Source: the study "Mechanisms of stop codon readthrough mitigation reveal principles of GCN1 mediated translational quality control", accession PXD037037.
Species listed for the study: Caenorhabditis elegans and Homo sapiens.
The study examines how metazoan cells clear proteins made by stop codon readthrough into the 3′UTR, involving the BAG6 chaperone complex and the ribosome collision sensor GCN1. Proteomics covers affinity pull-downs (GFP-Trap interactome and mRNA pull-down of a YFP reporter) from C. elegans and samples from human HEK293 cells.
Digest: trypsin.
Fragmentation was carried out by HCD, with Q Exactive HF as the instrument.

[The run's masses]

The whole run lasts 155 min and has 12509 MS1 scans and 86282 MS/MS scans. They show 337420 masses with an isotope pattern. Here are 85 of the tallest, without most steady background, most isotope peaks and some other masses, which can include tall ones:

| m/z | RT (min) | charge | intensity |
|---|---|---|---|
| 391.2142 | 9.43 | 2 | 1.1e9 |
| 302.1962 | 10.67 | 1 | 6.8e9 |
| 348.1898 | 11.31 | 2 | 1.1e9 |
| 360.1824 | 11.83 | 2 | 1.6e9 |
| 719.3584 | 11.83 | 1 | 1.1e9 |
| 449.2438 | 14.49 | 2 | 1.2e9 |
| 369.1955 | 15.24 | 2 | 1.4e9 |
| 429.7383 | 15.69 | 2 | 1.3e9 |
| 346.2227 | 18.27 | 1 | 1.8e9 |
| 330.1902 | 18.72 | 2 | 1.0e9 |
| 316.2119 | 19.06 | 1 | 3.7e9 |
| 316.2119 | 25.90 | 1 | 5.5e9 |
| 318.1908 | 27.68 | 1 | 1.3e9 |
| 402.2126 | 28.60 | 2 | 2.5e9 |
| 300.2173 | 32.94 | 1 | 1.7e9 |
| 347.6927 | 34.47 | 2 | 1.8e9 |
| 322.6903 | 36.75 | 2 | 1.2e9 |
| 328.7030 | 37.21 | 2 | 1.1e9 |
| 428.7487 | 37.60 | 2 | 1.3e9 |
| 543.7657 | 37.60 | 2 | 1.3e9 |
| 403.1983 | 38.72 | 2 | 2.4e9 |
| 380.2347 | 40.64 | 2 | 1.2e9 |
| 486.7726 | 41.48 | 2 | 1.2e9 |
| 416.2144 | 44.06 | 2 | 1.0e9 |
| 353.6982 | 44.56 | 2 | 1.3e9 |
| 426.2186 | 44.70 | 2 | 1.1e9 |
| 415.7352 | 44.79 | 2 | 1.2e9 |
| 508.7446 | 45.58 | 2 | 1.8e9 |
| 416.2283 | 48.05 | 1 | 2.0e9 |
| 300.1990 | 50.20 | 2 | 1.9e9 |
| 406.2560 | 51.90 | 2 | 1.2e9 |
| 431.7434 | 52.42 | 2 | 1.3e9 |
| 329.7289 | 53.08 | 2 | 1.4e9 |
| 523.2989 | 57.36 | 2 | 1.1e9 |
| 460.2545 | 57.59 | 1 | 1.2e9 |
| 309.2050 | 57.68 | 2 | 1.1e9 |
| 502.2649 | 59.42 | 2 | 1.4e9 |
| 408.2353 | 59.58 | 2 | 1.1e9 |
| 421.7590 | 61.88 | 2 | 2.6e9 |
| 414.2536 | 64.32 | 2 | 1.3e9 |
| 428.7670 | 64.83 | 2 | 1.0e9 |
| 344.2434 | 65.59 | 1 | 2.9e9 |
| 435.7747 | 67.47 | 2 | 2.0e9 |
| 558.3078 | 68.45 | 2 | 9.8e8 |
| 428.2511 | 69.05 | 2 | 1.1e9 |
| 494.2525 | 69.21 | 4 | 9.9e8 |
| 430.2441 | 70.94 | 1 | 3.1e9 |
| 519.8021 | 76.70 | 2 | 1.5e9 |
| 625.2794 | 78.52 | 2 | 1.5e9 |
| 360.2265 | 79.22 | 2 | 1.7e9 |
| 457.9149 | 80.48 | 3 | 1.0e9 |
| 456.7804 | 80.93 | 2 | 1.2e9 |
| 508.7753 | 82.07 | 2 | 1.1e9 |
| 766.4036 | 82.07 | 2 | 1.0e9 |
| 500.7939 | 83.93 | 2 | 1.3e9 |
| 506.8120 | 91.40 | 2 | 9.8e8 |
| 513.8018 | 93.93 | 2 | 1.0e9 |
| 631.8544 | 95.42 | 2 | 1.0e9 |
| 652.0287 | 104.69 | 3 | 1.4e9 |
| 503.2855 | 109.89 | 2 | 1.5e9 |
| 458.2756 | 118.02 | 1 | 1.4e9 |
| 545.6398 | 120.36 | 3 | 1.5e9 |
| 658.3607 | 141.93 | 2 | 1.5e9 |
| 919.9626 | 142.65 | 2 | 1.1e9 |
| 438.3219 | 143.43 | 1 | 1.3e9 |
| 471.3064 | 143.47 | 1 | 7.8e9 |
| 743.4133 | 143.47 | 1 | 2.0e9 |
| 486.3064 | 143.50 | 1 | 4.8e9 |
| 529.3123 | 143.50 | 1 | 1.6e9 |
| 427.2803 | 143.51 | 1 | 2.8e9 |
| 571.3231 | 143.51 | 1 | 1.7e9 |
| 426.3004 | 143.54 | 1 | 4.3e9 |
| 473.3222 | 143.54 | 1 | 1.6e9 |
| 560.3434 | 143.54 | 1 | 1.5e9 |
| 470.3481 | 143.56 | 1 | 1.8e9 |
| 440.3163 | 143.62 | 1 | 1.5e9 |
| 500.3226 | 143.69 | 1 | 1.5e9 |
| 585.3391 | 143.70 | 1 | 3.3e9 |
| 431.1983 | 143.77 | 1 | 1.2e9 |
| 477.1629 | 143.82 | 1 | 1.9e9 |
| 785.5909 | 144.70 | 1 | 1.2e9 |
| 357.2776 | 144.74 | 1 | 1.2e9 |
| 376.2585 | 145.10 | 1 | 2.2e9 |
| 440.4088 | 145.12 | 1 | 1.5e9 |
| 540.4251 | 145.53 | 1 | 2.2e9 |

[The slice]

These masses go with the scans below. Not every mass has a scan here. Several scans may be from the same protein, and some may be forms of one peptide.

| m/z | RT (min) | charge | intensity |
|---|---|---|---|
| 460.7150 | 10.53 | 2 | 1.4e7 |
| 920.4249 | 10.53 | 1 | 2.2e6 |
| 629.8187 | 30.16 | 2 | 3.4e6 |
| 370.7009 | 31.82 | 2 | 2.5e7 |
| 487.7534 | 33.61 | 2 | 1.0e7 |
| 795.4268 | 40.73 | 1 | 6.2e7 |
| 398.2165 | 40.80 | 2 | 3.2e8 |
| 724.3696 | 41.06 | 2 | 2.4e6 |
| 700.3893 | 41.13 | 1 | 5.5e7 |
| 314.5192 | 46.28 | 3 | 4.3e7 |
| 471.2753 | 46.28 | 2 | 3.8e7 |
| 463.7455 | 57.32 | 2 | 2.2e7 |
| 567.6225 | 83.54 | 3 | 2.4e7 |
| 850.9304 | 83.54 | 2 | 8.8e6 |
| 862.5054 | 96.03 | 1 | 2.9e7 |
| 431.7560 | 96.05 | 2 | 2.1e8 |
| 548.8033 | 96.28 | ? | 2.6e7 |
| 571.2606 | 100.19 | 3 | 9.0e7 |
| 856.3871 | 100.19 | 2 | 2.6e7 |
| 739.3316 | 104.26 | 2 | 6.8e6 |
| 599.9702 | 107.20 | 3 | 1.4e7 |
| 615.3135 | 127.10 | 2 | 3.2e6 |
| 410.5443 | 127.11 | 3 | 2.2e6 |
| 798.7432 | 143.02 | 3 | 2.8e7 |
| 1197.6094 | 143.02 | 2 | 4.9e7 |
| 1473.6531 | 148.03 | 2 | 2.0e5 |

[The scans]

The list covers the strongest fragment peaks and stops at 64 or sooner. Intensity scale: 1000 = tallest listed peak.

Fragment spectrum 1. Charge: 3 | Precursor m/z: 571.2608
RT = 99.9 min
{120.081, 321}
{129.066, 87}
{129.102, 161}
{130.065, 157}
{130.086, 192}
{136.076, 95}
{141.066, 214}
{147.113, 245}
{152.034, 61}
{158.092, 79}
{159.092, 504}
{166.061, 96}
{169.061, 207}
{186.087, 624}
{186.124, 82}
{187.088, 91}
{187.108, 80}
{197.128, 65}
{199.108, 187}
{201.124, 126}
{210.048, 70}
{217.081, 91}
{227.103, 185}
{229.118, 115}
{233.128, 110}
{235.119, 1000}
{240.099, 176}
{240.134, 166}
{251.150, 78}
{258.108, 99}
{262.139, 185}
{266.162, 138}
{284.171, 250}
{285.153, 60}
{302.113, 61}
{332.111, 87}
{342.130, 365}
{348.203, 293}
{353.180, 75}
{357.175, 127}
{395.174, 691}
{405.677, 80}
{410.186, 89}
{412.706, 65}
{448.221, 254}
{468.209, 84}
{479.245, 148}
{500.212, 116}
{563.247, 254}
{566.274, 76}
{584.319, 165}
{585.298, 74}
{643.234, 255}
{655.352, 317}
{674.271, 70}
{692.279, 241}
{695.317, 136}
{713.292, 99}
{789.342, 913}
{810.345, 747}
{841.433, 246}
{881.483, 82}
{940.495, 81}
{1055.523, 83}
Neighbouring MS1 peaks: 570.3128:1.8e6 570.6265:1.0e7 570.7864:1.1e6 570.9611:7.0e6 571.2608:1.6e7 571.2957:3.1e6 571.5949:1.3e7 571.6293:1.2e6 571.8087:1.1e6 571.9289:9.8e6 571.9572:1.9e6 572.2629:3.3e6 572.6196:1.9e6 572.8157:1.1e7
Possible sequences:
1. PHLMSEDIPEDWDK (high)
Marked peaks: [(235.119, "b2"), (789.342, "y6"), (810.345, "b7"), (395.174, "y6(2+)"), (159.092, "Imm-W"), (342.130, "int PED"), (348.203, "b3"), (643.234, "int PEDWD"), (563.247, "y4"), (448.221, "y3"), (147.113, "y1"), (130.086, "y1-17"), (199.108, "int PE-28"), (227.103, "int PE"), (262.139, "y2"), (129.102, "y1-18"), (479.245, "b4"), (695.317, "b6"), (201.124, "int DI-28"), (229.118, "int DI"), (217.081, "int SE"), (332.111, "int SED"), (405.677, "b7(2+)"), (251.150, "int HL"), (566.274, "b5"), (302.113, "int DW")]

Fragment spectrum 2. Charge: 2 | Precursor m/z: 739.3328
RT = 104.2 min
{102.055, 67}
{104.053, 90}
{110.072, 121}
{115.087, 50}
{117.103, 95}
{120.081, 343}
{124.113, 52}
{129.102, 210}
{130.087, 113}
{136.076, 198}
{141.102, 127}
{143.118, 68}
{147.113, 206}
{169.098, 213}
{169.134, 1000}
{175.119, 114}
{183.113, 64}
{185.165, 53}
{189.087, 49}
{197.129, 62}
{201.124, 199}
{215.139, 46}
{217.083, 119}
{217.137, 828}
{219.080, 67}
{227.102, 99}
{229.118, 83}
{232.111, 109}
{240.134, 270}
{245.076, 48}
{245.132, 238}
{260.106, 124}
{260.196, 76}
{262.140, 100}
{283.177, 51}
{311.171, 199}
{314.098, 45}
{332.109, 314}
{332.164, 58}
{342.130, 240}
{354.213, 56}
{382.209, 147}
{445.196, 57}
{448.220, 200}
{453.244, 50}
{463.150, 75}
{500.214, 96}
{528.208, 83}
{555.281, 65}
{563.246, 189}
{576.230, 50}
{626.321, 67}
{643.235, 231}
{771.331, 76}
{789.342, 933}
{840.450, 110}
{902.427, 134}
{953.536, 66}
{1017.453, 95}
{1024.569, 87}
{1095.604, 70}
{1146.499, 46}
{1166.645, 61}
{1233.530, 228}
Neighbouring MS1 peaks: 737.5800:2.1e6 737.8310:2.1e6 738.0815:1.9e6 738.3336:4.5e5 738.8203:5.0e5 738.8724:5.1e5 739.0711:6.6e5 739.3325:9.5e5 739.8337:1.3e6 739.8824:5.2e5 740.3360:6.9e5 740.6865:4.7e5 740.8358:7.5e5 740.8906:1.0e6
Relative to scan 1, the neutral mass is about 234.11 Da lighter. The peaks in common include scan 1's y1, y2, y3, y4 and y6. Shifted by that mass: that scan's b4 to 245.132 (b2 here), b5 to 332.164 (b3 here), b7 to 576.230 (b5 here).
Possible sequences:
1. LMSEDIPEDWDK (high)
Marked peaks: [(789.342, "y6"), (217.137, "a2"), (332.109, "int SED"), (342.130, "int PED"), (245.132, "b2"), (643.235, "int PEDWD"), (1233.530, "y10"), (129.102, "y1-18"), (147.113, "y1"), (448.220, "y3"), (563.246, "y4"), (902.427, "y7"), (130.087, "y1-17"), (262.140, "y2"), (1017.453, "y8"), (104.053, "Imm-M"), (528.208, "int PEDW"), (771.331, "y6-18"), (463.150, "int MSED"), (102.055, "Imm-E"), (332.164, "b3"), (445.196, "int SEDI"), (576.230, "b5"), (1146.499, "y9"), (314.098, "int SED-18")]

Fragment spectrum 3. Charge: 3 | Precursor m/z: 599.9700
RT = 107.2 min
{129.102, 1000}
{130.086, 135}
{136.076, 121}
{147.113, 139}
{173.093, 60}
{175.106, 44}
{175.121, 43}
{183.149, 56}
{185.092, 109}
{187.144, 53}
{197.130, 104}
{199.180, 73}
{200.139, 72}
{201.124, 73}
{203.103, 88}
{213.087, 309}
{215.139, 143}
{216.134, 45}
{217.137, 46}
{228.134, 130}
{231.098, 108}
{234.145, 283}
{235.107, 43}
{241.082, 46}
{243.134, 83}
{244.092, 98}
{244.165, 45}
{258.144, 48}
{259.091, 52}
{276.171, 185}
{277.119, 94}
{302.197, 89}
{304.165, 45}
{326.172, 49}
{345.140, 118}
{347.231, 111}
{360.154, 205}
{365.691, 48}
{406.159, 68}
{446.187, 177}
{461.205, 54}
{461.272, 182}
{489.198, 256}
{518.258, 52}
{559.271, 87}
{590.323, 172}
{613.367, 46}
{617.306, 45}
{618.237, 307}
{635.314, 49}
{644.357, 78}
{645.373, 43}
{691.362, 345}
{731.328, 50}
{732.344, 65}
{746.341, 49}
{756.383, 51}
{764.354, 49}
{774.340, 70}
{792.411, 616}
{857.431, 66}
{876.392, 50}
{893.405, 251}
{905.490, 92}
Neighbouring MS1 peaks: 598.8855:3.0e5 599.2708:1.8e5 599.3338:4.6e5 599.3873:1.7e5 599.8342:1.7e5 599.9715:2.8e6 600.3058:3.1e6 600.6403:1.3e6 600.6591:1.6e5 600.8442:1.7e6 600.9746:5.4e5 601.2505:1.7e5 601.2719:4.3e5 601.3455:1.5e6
Possible sequences:
1. FKPDFEEITTENISK (high)
Marked peaks: [(129.102, "y1-18"), (792.411, "y7"), (691.362, "y6"), (618.237, "int PDFEE"), (234.145, "y2"), (489.198, "int PDFE"), (893.405, "b7"), (360.154, "int PDF"), (276.171, "b2"), (461.272, "y4"), (446.187, "int TTEN"), (147.113, "y1"), (130.086, "y1-17"), (345.140, "int TEN"), (347.231, "y3"), (905.490, "y8"), (406.159, "int FEE"), (731.328, "int PDFEEI"), (635.314, "b5"), (764.354, "b6"), (617.306, "b5-18"), (216.134, "y2-18")]

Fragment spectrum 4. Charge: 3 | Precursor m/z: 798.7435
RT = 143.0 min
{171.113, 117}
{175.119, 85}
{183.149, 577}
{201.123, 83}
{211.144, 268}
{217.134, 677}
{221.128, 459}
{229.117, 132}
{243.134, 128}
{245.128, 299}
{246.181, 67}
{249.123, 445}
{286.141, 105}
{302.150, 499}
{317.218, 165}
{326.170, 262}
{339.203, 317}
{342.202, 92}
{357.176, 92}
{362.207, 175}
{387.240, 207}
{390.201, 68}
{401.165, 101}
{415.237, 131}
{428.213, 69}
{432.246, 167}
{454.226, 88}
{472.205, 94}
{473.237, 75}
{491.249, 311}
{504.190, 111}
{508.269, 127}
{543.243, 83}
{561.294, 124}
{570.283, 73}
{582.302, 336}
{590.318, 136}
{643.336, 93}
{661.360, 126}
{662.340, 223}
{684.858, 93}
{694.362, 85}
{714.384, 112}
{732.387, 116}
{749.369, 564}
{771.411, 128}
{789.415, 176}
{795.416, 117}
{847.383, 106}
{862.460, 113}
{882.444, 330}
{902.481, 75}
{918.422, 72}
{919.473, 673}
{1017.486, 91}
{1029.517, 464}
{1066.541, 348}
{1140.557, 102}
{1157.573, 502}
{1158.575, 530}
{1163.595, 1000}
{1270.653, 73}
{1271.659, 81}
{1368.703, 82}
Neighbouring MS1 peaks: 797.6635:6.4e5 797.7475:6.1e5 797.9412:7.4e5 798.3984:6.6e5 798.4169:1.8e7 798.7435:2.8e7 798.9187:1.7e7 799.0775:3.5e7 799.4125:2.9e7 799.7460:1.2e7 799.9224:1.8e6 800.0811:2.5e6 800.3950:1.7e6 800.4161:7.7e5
Possible sequences:
1. TFLEVAAGIDDVPFGISTEDAVK (high)
Marked peaks: [(1163.595, "y11"), (217.134, "int PF-28"), (919.473, "y9"), (749.369, "y7"), (302.150, "int PFG"), (221.128, "a2"), (249.123, "b2"), (1066.541, "y10"), (582.302, "y11(2+)"), (491.249, "b4"), (245.128, "int PF"), (662.340, "y6"), (789.415, "b8"), (362.207, "b3"), (432.246, "y4"), (317.218, "y3"), (590.318, "b5"), (229.117, "int EV"), (415.237, "int PFGI"), (771.411, "b8-18"), (243.134, "int LE"), (661.360, "b6"), (561.294, "y5"), (171.113, "int VA"), (732.387, "b7"), (862.460, "y8"), (714.384, "b7-18"), (286.141, "int GID"), (401.165, "int GIDD"), (342.202, "int LEV"), (357.176, "int AGID"), (201.123, "int IS"), (473.237, "b4-18"), (390.201, "int FLE"), (246.181, "y2")]

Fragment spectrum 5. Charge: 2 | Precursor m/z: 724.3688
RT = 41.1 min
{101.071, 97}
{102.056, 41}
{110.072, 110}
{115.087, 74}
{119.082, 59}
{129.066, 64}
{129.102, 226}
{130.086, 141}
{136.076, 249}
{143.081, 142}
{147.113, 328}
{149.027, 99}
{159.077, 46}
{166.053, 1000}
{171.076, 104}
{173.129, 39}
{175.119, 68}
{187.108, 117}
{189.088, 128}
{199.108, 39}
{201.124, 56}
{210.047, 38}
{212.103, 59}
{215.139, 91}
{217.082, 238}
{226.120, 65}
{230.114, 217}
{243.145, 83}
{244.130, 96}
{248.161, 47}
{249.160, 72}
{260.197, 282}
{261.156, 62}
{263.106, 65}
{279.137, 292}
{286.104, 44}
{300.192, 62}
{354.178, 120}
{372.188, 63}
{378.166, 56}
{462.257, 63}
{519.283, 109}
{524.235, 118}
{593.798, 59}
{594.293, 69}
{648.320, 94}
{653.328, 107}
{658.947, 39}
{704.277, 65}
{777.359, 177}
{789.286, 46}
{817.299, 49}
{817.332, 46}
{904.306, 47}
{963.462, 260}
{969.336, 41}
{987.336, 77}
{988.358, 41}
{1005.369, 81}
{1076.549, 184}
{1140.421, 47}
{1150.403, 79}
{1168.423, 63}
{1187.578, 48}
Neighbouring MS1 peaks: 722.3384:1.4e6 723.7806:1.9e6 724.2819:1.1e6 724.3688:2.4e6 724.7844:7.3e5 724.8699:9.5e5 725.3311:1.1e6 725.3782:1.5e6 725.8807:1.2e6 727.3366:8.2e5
Possible sequences:
1. AATQLK(cm)EEGSDIK (medium)
Marked peaks: [(147.113, "y1"), (260.197, "y2"), (963.462, "y8"), (129.102, "y1-18"), (1076.549, "y9"), (777.359, "y7"), (143.081, "b2"), (130.086, "y1-17"), (354.178, "b4-18"), (519.283, "y5"), (653.328, "y11(2+)"), (101.071, "Imm-Q"), (244.130, "b3"), (648.320, "y6"), (115.087, "a2"), (594.293, "y10-17(2+)"), (226.120, "b3-18"), (462.257, "y4"), (372.188, "b4"), (593.798, "y10-18(2+)"), (1187.578, "y10-17"), (102.056, "Imm-E")]

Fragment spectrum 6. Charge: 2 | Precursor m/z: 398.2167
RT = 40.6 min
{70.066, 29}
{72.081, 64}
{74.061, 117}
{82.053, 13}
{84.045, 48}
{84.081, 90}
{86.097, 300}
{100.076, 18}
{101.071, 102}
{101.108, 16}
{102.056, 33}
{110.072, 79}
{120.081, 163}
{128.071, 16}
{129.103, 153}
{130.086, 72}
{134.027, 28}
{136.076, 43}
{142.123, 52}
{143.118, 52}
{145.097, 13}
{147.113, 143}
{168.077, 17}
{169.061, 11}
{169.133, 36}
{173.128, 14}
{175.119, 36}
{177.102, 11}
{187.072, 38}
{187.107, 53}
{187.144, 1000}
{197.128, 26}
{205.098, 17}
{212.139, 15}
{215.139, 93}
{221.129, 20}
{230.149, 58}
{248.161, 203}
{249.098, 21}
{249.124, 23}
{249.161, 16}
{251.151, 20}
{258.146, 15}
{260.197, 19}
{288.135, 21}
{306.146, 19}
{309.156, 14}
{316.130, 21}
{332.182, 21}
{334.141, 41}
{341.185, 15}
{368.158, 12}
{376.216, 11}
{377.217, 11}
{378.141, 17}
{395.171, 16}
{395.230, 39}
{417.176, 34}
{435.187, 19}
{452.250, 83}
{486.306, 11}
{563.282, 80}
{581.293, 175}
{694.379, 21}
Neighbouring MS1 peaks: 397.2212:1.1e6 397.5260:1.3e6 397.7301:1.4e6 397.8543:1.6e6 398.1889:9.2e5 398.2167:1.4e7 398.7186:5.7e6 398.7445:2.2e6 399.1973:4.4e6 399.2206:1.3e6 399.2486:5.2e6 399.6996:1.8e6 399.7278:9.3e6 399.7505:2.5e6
Possible sequences:
1. TIEGFTK (high)
Marked peaks: [(187.144, "a2"), (86.097, "Imm-L/I"), (248.161, "y2"), (581.293, "y5"), (120.081, "Imm-F"), (129.103, "y1-18"), (147.113, "y1"), (74.061, "a1"), (215.139, "b2"), (84.081, "Imm-K-17"), (452.250, "y4"), (563.282, "y5-18"), (130.086, "y1-17"), (230.149, "y2-18"), (84.045, "Imm-E-18"), (334.141, "int EGF"), (395.230, "y3"), (187.072, "int EG"), (102.056, "Imm-E"), (197.128, "b2-18"), (249.124, "int FT"), (694.379, "y6"), (288.135, "int GFT-18"), (316.130, "int EGF-18"), (221.129, "int FT-28"), (306.146, "int GFT"), (435.187, "int EGFT"), (205.098, "int GF"), (101.108, "Imm-K"), (169.061, "int EG-18"), (177.102, "int GF-28"), (377.217, "y3-18")]

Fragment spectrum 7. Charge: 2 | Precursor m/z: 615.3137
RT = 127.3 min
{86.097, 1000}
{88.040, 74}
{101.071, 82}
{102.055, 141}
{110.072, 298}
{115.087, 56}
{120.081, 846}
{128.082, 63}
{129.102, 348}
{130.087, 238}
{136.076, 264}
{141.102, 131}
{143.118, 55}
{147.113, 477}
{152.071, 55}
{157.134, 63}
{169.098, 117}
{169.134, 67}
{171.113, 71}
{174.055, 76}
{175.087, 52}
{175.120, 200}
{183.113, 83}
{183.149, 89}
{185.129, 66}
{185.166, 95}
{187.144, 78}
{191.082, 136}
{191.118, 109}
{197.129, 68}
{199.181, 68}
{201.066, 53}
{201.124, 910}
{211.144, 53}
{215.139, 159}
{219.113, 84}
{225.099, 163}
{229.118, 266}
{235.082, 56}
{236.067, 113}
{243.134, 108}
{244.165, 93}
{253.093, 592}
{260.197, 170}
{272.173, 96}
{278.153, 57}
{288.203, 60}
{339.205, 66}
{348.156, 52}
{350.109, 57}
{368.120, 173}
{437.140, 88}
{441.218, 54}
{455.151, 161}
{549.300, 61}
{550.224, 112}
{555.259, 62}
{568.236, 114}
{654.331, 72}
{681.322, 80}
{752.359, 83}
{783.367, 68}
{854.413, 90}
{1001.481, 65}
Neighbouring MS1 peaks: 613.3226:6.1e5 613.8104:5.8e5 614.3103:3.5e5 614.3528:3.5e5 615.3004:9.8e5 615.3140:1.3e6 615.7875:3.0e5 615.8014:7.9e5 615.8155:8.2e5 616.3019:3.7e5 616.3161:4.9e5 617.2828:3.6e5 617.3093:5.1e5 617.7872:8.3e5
Possible sequences:
1. DHDSIIAW(diox)LK (fairly high)
Marked peaks: [(86.097, "Imm-L/I"), (253.093, "b2"), (147.113, "y1"), (129.102, "y1-18"), (110.072, "Imm-H"), (130.087, "y1-17"), (368.120, "b3"), (260.197, "y2"), (225.099, "a2"), (455.151, "b4"), (568.236, "b5"), (550.224, "b5-18"), (437.140, "b4-18"), (752.359, "b7"), (681.322, "b6"), (88.040, "a1"), (549.300, "y4"), (350.109, "b3-18"), (235.082, "b2-18")]

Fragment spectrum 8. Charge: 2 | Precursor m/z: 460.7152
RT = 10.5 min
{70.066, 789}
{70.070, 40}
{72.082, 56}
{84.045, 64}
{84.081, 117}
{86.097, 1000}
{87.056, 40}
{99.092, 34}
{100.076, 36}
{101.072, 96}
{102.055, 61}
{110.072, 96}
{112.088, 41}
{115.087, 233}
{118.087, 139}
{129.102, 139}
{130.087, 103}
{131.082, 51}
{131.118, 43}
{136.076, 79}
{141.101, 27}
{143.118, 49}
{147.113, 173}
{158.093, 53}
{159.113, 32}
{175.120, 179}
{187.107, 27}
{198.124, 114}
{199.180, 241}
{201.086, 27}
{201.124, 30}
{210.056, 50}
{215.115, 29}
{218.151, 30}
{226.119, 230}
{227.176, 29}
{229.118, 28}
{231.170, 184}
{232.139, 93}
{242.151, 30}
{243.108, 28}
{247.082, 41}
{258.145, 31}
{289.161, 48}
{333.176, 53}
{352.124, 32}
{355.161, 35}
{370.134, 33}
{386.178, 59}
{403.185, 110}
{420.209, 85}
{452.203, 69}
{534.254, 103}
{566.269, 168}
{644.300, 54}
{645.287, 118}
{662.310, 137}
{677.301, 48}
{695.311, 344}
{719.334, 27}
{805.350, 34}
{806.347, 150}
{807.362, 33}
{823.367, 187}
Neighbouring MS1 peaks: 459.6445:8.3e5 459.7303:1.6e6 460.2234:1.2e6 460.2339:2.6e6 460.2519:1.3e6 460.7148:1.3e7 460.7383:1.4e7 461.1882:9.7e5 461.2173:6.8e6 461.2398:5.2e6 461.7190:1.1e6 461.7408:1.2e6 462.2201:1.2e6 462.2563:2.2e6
Possible sequences:
1. PQEYNGGR (high)
Marked peaks: [(70.066, "Imm-P"), (695.311, "y6"), (226.119, "b2"), (823.367, "y7"), (175.120, "y1"), (566.269, "y5"), (806.347, "y7-17"), (198.124, "a2"), (403.185, "y7-18(2+)"), (101.072, "Imm-Q"), (232.139, "y2"), (136.076, "Imm-Y"), (452.203, "precursor-17(2+)"), (84.045, "Imm-E-18"), (102.055, "Imm-E"), (386.178, "y4-17"), (158.093, "y1-17"), (677.301, "y6-18"), (289.161, "y3"), (112.088, "Imm-R-17"), (87.056, "Imm-N"), (355.161, "b3"), (805.350, "y7-18"), (215.115, "y2-17")]

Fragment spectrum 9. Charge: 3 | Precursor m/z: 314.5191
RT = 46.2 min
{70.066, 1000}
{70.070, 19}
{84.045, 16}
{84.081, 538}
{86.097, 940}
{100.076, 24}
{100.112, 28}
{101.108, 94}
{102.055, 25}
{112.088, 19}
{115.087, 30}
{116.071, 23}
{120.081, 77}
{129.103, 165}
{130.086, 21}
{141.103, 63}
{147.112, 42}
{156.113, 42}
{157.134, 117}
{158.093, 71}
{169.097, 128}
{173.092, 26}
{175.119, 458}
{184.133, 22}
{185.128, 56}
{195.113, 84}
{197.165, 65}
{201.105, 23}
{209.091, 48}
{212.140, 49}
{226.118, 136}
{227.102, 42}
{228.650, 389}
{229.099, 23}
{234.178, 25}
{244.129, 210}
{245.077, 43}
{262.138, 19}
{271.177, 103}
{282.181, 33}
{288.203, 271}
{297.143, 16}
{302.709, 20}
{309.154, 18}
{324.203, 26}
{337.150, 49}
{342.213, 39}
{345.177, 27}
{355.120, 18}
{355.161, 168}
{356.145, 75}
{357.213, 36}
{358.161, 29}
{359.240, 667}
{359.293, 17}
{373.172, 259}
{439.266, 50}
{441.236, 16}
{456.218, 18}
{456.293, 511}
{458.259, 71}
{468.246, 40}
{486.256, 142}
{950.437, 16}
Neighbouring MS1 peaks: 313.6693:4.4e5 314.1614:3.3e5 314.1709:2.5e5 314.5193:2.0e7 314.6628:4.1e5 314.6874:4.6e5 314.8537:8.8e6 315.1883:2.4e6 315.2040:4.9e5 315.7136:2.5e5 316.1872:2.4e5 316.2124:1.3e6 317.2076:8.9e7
Possible sequences:
1. KDELPAIR (high)
Marked peaks: [(70.066, "Imm-P"), (86.097, "Imm-L/I"), (359.240, "y3"), (84.081, "Imm-K-17"), (456.293, "y4"), (175.119, "y1"), (228.650, "y4(2+)"), (288.203, "y2"), (373.172, "b3"), (244.129, "b2"), (355.161, "b3-18"), (486.256, "b4"), (226.118, "b2-18"), (169.097, "int PA"), (157.134, "int AI-28"), (271.177, "y2-17"), (101.108, "a1"), (356.145, "b3-17"), (458.259, "a4"), (158.093, "y1-17"), (141.103, "int PA-28"), (185.128, "int AI"), (439.266, "y4-17"), (245.077, "int DE"), (227.102, "b2-17"), (468.246, "b4-18"), (342.213, "y3-17"), (282.181, "int LPA"), (358.161, "int DEL"), (345.177, "a3"), (102.055, "Imm-E"), (112.088, "Imm-R-17"), (84.045, "Imm-E-18")]

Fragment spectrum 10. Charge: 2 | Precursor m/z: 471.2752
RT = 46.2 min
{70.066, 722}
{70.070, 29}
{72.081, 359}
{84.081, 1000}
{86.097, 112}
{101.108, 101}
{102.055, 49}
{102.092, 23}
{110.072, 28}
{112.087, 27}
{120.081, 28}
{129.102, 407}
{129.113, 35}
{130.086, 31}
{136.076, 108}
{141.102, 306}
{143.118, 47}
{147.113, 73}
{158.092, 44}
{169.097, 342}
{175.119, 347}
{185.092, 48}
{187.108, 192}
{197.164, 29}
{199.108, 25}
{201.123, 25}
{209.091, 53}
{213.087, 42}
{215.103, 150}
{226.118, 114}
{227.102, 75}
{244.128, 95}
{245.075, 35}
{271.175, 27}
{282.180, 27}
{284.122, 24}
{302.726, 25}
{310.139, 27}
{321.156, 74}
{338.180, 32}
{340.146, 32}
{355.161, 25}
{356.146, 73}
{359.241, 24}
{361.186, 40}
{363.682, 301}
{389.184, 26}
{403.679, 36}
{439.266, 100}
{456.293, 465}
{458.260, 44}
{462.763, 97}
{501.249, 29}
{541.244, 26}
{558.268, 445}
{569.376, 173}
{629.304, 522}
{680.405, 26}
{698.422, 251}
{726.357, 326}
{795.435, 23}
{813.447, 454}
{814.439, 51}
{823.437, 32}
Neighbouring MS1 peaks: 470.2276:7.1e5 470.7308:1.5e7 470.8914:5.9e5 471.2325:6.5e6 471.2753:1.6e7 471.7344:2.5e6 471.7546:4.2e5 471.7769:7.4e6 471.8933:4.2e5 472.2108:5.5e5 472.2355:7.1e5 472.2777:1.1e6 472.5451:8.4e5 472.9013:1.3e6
The same neutral mass as scan 9, at another charge and at about the same time. Recurring here: scan 9's b2, y1, y3 and y4.
Possible sequences:
1. KDELPAIR (high)
Marked peaks: [(84.081, "Imm-K-17"), (70.066, "Imm-P"), (456.293, "y4"), (813.447, "y7"), (175.119, "y1"), (698.422, "y6"), (569.376, "y5"), (226.118, "b2-18"), (86.097, "Imm-L/I"), (101.108, "a1"), (439.266, "y4-17"), (462.763, "precursor-17(2+)"), (244.128, "b2"), (227.102, "b2-17"), (356.146, "b3-17"), (102.055, "Imm-E"), (158.092, "y1-17"), (129.113, "Imm-R"), (271.175, "y2-17"), (112.087, "Imm-R-17"), (282.180, "int LPA"), (680.405, "y6-18"), (355.161, "b3-18"), (359.241, "y3"), (795.435, "y7-18")]

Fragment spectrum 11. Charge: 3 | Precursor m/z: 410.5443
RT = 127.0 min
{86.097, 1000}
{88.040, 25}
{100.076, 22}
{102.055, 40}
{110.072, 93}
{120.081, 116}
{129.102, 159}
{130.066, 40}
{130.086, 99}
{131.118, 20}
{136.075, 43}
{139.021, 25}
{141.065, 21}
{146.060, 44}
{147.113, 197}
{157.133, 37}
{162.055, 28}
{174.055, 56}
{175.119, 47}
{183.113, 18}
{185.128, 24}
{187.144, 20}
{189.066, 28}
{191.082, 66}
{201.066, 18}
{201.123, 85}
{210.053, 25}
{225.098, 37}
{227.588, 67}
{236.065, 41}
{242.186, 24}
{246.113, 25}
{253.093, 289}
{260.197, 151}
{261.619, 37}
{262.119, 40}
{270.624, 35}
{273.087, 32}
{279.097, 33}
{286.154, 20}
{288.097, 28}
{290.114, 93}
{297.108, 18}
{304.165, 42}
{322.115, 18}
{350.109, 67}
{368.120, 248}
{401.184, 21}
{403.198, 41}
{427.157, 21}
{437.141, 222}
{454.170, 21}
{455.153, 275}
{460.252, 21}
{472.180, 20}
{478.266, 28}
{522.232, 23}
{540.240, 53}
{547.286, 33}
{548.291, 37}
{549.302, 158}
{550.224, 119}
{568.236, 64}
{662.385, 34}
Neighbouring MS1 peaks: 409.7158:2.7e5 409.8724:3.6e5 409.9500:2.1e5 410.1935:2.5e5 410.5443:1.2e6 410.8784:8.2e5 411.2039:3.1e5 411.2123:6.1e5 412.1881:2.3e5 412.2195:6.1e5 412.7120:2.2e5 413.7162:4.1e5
Same neutral mass as scan 7, at another charge and at about the same time. The peaks in common include scan 7's b2, b3, b4, b5, y1, y2 and y4.
Possible sequences:
1. DHDSIIAW(diox)LK (fairly high)
Marked peaks: [(86.097, "Imm-L/I"), (253.093, "b2"), (455.153, "b4"), (368.120, "b3"), (437.141, "b4-18"), (147.113, "y1"), (129.102, "y1-18"), (549.302, "y4"), (260.197, "y2"), (550.224, "b5-18"), (130.086, "y1-17"), (290.114, "int AW(diox)"), (110.072, "Imm-H"), (201.123, "int SI"), (350.109, "b3-18"), (568.236, "b5"), (540.240, "a5"), (403.198, "int IAW(diox)"), (262.119, "int AW(diox)-28"), (157.133, "int IA-28"), (225.098, "a2"), (662.385, "y5"), (478.266, "y3"), (88.040, "a1"), (185.128, "int IA"), (242.186, "y2-18"), (427.157, "a4"), (460.252, "y3-18"), (183.113, "int SI-18")]

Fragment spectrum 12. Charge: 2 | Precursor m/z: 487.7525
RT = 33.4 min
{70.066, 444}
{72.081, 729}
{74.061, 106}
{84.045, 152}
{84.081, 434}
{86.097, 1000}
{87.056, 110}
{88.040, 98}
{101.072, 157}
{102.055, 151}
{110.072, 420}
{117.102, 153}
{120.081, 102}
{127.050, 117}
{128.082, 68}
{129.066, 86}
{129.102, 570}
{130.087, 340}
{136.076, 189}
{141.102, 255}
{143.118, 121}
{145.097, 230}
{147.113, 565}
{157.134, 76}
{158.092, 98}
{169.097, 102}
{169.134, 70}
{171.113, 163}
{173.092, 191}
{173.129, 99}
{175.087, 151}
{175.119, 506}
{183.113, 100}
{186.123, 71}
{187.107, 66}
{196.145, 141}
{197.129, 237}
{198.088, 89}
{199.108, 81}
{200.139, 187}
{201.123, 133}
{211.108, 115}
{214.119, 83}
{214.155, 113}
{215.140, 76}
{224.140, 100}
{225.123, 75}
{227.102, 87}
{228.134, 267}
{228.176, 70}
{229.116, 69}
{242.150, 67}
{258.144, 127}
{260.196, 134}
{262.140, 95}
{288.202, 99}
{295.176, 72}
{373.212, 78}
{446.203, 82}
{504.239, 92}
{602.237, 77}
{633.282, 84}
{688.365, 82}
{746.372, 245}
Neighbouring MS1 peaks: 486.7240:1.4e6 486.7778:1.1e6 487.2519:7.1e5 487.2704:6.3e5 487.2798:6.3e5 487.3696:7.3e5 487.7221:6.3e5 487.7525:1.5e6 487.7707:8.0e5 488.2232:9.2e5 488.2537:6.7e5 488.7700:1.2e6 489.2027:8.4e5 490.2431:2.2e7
Possible sequences:
1. QLAPTW(ox)DK (very low)
2. QLAP(ox)TWDK (very low)
The site of the modification is ambiguous.
Marked peaks (top candidate): [(86.097, "Imm-L/I"), (129.102, "y1-18"), (147.113, "y1"), (70.066, "Imm-P"), (84.081, "Imm-K-17"), (130.087, "y1-17"), (101.072, "a1"), (84.045, "Imm-Q-17"), (214.155, "a2"), (74.061, "Imm-T"), (224.140, "b2-18"), (88.040, "Imm-D"), (262.140, "y2"), (446.203, "y3-18"), (225.123, "b2-17"), (295.176, "b3-18"), (242.150, "b2")]

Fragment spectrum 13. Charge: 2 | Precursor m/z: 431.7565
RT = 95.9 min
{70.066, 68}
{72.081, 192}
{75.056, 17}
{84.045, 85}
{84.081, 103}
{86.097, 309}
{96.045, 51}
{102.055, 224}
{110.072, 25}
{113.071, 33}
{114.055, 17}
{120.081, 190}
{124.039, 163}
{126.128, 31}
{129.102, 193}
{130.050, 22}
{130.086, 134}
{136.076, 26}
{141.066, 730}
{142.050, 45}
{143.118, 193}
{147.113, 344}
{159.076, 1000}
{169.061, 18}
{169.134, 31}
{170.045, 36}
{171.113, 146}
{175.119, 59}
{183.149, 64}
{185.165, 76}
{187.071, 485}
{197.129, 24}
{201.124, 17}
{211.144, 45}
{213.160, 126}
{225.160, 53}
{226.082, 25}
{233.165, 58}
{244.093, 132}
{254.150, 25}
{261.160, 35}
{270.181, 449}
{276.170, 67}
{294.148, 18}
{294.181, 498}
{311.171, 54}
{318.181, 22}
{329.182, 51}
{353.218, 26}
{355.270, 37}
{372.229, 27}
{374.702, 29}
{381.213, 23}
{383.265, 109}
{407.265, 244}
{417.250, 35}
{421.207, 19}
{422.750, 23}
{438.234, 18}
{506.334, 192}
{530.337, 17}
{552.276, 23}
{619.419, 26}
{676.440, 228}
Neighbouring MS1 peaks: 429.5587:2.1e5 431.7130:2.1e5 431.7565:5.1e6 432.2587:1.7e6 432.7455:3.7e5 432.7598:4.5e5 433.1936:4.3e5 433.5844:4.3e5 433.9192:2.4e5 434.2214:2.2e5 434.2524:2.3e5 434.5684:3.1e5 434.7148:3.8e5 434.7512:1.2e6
Possible sequences:
1. GEGIVLFK (high)
Marked peaks: [(159.076, "a2"), (294.181, "y2"), (187.071, "b2"), (270.181, "int GIV"), (147.113, "y1"), (86.097, "Imm-L/I"), (407.265, "y3"), (676.440, "y6"), (102.055, "Imm-E"), (129.102, "y1-18"), (143.118, "int GI-28"), (506.334, "y4"), (72.081, "Imm-V"), (120.081, "Imm-F"), (171.113, "int GI"), (130.086, "y1-17"), (244.093, "b3"), (213.160, "int IV"), (383.265, "int GIVL"), (84.081, "Imm-K-17"), (84.045, "Imm-E-18"), (185.165, "int IV-28"), (276.170, "y2-18"), (233.165, "int LF-28"), (261.160, "int LF"), (619.419, "y5"), (226.082, "b3-18"), (422.750, "precursor-18(2+)"), (438.234, "b5-18"), (169.061, "b2-18")]

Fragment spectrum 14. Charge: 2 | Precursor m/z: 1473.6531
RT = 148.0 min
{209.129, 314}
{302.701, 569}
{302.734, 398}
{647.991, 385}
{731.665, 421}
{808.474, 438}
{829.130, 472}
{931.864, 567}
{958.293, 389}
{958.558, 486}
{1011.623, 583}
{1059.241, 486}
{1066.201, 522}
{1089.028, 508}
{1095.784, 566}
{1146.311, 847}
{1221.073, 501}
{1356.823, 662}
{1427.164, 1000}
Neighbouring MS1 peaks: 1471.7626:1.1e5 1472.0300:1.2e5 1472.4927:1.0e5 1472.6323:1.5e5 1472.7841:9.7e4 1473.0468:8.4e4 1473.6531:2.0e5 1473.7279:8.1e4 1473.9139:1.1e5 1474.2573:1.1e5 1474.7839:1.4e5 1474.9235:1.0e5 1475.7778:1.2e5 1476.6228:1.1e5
Possible sequences:
1. QC(cam)NVENSNAM(ox)QSPEETSTDALRSFSK (low)
Marked peaks: [(808.474, "y7")]

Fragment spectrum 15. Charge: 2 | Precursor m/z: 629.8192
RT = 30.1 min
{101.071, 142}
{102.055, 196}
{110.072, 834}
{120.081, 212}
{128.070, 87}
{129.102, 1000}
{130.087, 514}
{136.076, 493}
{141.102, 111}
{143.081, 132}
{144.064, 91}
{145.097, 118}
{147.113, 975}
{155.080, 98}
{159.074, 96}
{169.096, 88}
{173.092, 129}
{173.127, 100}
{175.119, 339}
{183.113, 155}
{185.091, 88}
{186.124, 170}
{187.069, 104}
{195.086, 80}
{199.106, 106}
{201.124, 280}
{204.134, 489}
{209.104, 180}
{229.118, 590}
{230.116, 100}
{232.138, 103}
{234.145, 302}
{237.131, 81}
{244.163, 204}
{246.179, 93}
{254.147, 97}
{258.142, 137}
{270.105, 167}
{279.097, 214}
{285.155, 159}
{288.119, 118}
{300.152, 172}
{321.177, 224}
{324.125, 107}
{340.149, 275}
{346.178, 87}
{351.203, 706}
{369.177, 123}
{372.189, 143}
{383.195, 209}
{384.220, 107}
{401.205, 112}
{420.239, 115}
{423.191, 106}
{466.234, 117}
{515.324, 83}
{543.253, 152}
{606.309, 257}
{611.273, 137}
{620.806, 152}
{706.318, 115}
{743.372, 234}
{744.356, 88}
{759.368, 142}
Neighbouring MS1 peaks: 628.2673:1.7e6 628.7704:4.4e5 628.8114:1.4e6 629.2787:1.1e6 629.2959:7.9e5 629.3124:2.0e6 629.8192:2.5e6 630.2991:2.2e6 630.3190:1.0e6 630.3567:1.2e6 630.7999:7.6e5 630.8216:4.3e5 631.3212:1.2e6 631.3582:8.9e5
Possible sequences:
1. LDATVH(ox)GEVSSK (low)
Marked peaks: [(129.102, "y1-18"), (147.113, "y1"), (110.072, "Imm-H"), (229.118, "b2"), (130.087, "y1-17"), (234.145, "y2"), (201.124, "a2"), (606.309, "y6"), (321.177, "y3"), (383.195, "b4-18"), (102.055, "Imm-E"), (300.152, "b3"), (620.806, "precursor-18(2+)"), (759.368, "y7"), (288.119, "int DAT"), (420.239, "y4"), (401.205, "b4")]

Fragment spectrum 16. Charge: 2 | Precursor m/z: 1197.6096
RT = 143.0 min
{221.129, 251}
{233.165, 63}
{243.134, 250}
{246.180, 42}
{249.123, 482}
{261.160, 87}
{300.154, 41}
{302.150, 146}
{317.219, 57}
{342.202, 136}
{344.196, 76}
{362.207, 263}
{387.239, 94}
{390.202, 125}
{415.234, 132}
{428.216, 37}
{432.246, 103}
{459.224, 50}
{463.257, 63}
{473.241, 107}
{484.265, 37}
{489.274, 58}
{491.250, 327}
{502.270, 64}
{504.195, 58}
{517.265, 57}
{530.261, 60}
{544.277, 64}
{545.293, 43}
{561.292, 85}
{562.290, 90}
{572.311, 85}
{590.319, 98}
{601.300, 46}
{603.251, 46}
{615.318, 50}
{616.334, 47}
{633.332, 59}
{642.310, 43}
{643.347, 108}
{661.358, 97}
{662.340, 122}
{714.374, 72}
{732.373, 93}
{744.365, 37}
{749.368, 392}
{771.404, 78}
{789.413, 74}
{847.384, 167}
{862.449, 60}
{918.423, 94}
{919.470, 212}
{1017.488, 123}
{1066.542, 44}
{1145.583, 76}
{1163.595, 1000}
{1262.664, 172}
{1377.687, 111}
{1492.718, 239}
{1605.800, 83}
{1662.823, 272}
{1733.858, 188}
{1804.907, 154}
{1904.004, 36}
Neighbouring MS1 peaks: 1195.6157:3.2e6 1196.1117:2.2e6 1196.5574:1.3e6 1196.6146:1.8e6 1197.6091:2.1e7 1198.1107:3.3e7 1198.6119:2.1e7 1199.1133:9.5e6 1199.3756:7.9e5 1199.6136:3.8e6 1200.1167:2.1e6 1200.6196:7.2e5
Same neutral mass as scan 4, at another charge and at about the same time. The peaks in common include scan 4's y4, y5, y6, y7, y8, y9, y10 and y11.
Possible sequences:
1. TFLEVAAGIDDVPFGISTEDAVK (high)
Marked peaks: [(1163.595, "y11"), (249.123, "b2"), (749.368, "y7"), (491.250, "b4"), (1662.823, "y16"), (362.207, "b3"), (221.129, "a2"), (243.134, "int LE"), (1492.718, "y14"), (919.470, "y9"), (1733.858, "y17"), (1262.664, "y12"), (1804.907, "y18"), (302.150, "int PFG"), (342.202, "int LEV"), (415.234, "int PFGI"), (390.202, "int FLE"), (662.340, "y6"), (1377.687, "y13"), (643.347, "b6-18"), (473.241, "b4-18"), (432.246, "y4"), (590.319, "b5"), (661.358, "b6"), (261.160, "int FL"), (561.292, "y5"), (572.311, "b5-18"), (1605.800, "y15"), (771.404, "b8-18"), (344.196, "b3-18"), (1145.583, "y11-18"), (789.413, "b8"), (502.270, "int PFGIS"), (463.257, "a4"), (233.165, "int FL-28"), (862.449, "y8"), (489.274, "int FLEV"), (317.219, "y3"), (459.224, "int DVPF"), (1066.542, "y10"), (246.180, "y2"), (300.154, "int EVA")]

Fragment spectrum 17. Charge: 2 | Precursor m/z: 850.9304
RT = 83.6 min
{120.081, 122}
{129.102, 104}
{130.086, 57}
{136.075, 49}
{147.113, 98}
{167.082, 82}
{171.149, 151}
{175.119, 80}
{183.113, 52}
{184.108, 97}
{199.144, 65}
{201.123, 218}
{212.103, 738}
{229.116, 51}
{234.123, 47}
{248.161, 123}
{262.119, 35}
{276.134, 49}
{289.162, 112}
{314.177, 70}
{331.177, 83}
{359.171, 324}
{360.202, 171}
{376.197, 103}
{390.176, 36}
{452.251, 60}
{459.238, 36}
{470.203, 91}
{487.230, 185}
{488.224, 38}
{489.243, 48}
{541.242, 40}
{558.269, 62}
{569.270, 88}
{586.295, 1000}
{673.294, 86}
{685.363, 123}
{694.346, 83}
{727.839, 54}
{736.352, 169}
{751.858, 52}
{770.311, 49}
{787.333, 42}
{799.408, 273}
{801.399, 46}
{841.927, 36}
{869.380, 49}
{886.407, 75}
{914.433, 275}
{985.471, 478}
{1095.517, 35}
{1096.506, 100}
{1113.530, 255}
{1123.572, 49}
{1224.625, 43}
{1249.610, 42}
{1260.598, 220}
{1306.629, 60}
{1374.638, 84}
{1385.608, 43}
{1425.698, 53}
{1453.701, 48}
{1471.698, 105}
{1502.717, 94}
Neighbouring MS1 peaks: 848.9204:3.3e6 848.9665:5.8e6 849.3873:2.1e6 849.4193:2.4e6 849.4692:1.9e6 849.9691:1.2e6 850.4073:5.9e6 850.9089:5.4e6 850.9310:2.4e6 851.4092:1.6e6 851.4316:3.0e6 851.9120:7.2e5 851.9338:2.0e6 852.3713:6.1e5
Compared with scan 6, the neutral mass is about 905.43 Da heavier. Recurring here: that scan's y1, y2 and y4.
Possible sequences:
1. VVDYTGDRTIEGFTK (high)
Marked peaks: [(171.149, "a2"), (248.161, "y2"), (120.081, "Imm-F"), (129.102, "y1-18"), (147.113, "y1"), (1502.717, "y13"), (694.346, "y12(2+)"), (199.144, "b2"), (1306.629, "b12"), (452.251, "y4"), (130.086, "y1-17"), (1425.698, "a13"), (751.858, "y13(2+)"), (1123.572, "y10"), (136.075, "Imm-Y"), (1453.701, "b13"), (801.399, "y14(2+)"), (1224.625, "y11"), (1249.610, "b11"), (841.927, "precursor-18(2+)")]
Looks chimeric with: EVPNFQADNVPEAGGR/2 at m/z 850.41, with y1 175.119, y3 289.162, y4 360.202, y5 489.243, y6 586.295, y7 685.363, y8 799.408, y9 914.433, y10 985.471, y11 1113.530, y12 1260.598, y13 1374.638, y14 1471.698

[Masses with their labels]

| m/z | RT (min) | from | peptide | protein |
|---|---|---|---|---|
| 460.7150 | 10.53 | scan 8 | PQEYNGGR | pdi-2 |
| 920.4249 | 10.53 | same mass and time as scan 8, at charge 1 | PQEYNGGR | pdi-2 |
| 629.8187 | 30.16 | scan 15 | LDATVH(ox)GEVSSK (uncertain) | pdi-2, if the peptide is right |
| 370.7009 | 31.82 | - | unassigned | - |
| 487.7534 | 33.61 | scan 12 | QLAPTW(ox)DK (only a guess) | pdi-2, if the peptide is right |
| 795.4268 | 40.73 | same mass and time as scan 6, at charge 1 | TIEGFTK | pdi-2 |
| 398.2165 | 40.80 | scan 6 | TIEGFTK | pdi-2 |
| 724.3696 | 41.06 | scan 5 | AATQLK(cm)EEGSDIK (uncertain) | pdi-2, if the peptide is right |
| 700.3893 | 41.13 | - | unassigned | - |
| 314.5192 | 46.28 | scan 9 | KDELPAIR | pdi-2 |
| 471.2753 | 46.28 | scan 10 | KDELPAIR | pdi-2 |
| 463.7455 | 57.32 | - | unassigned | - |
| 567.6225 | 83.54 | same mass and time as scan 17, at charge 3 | VVDYTGDRTIEGFTK | pdi-2 |
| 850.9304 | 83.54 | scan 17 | VVDYTGDRTIEGFTK | pdi-2 |
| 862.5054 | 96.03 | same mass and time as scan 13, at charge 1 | GEGIVLFK | pdi-2 |
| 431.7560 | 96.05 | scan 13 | GEGIVLFK | pdi-2 |
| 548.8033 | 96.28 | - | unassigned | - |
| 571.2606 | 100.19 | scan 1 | PHLMSEDIPEDWDK | pdi-2 |
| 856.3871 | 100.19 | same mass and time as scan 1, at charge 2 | PHLMSEDIPEDWDK | pdi-2 |
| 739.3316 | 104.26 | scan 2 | LMSEDIPEDWDK | pdi-2 |
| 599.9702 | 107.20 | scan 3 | FKPDFEEITTENISK | pdi-2 |
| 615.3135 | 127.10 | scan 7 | DHDSIIAW(diox)LK | pdi-2 |
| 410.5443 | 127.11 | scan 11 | DHDSIIAW(diox)LK | pdi-2 |
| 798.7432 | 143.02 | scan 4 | TFLEVAAGIDDVPFGISTEDAVK | pdi-2 |
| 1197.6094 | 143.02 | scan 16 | TFLEVAAGIDDVPFGISTEDAVK | pdi-2 |
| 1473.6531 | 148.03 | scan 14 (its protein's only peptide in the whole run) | QC(cam)NVENSNAM(ox)QSPEETSTDALRSFSK (uncertain) | RING-type domain-containing protein (O76671), if the peptide is right (rests on one peptide) |

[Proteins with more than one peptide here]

- Scans 1, 2, 3, 4, 6, 7, 8, 9, 10, 11, 13, 16 and 17: 10 peptides of Protein disulfide-isomerase 2 (pdi-2, Q17770). These scans cover residues 109-126, 167-189, 196-203, 305-312, 323-337, 349-362 and 449-463 of its 493 residues. Scans 5, 12 and 15 may belong here too.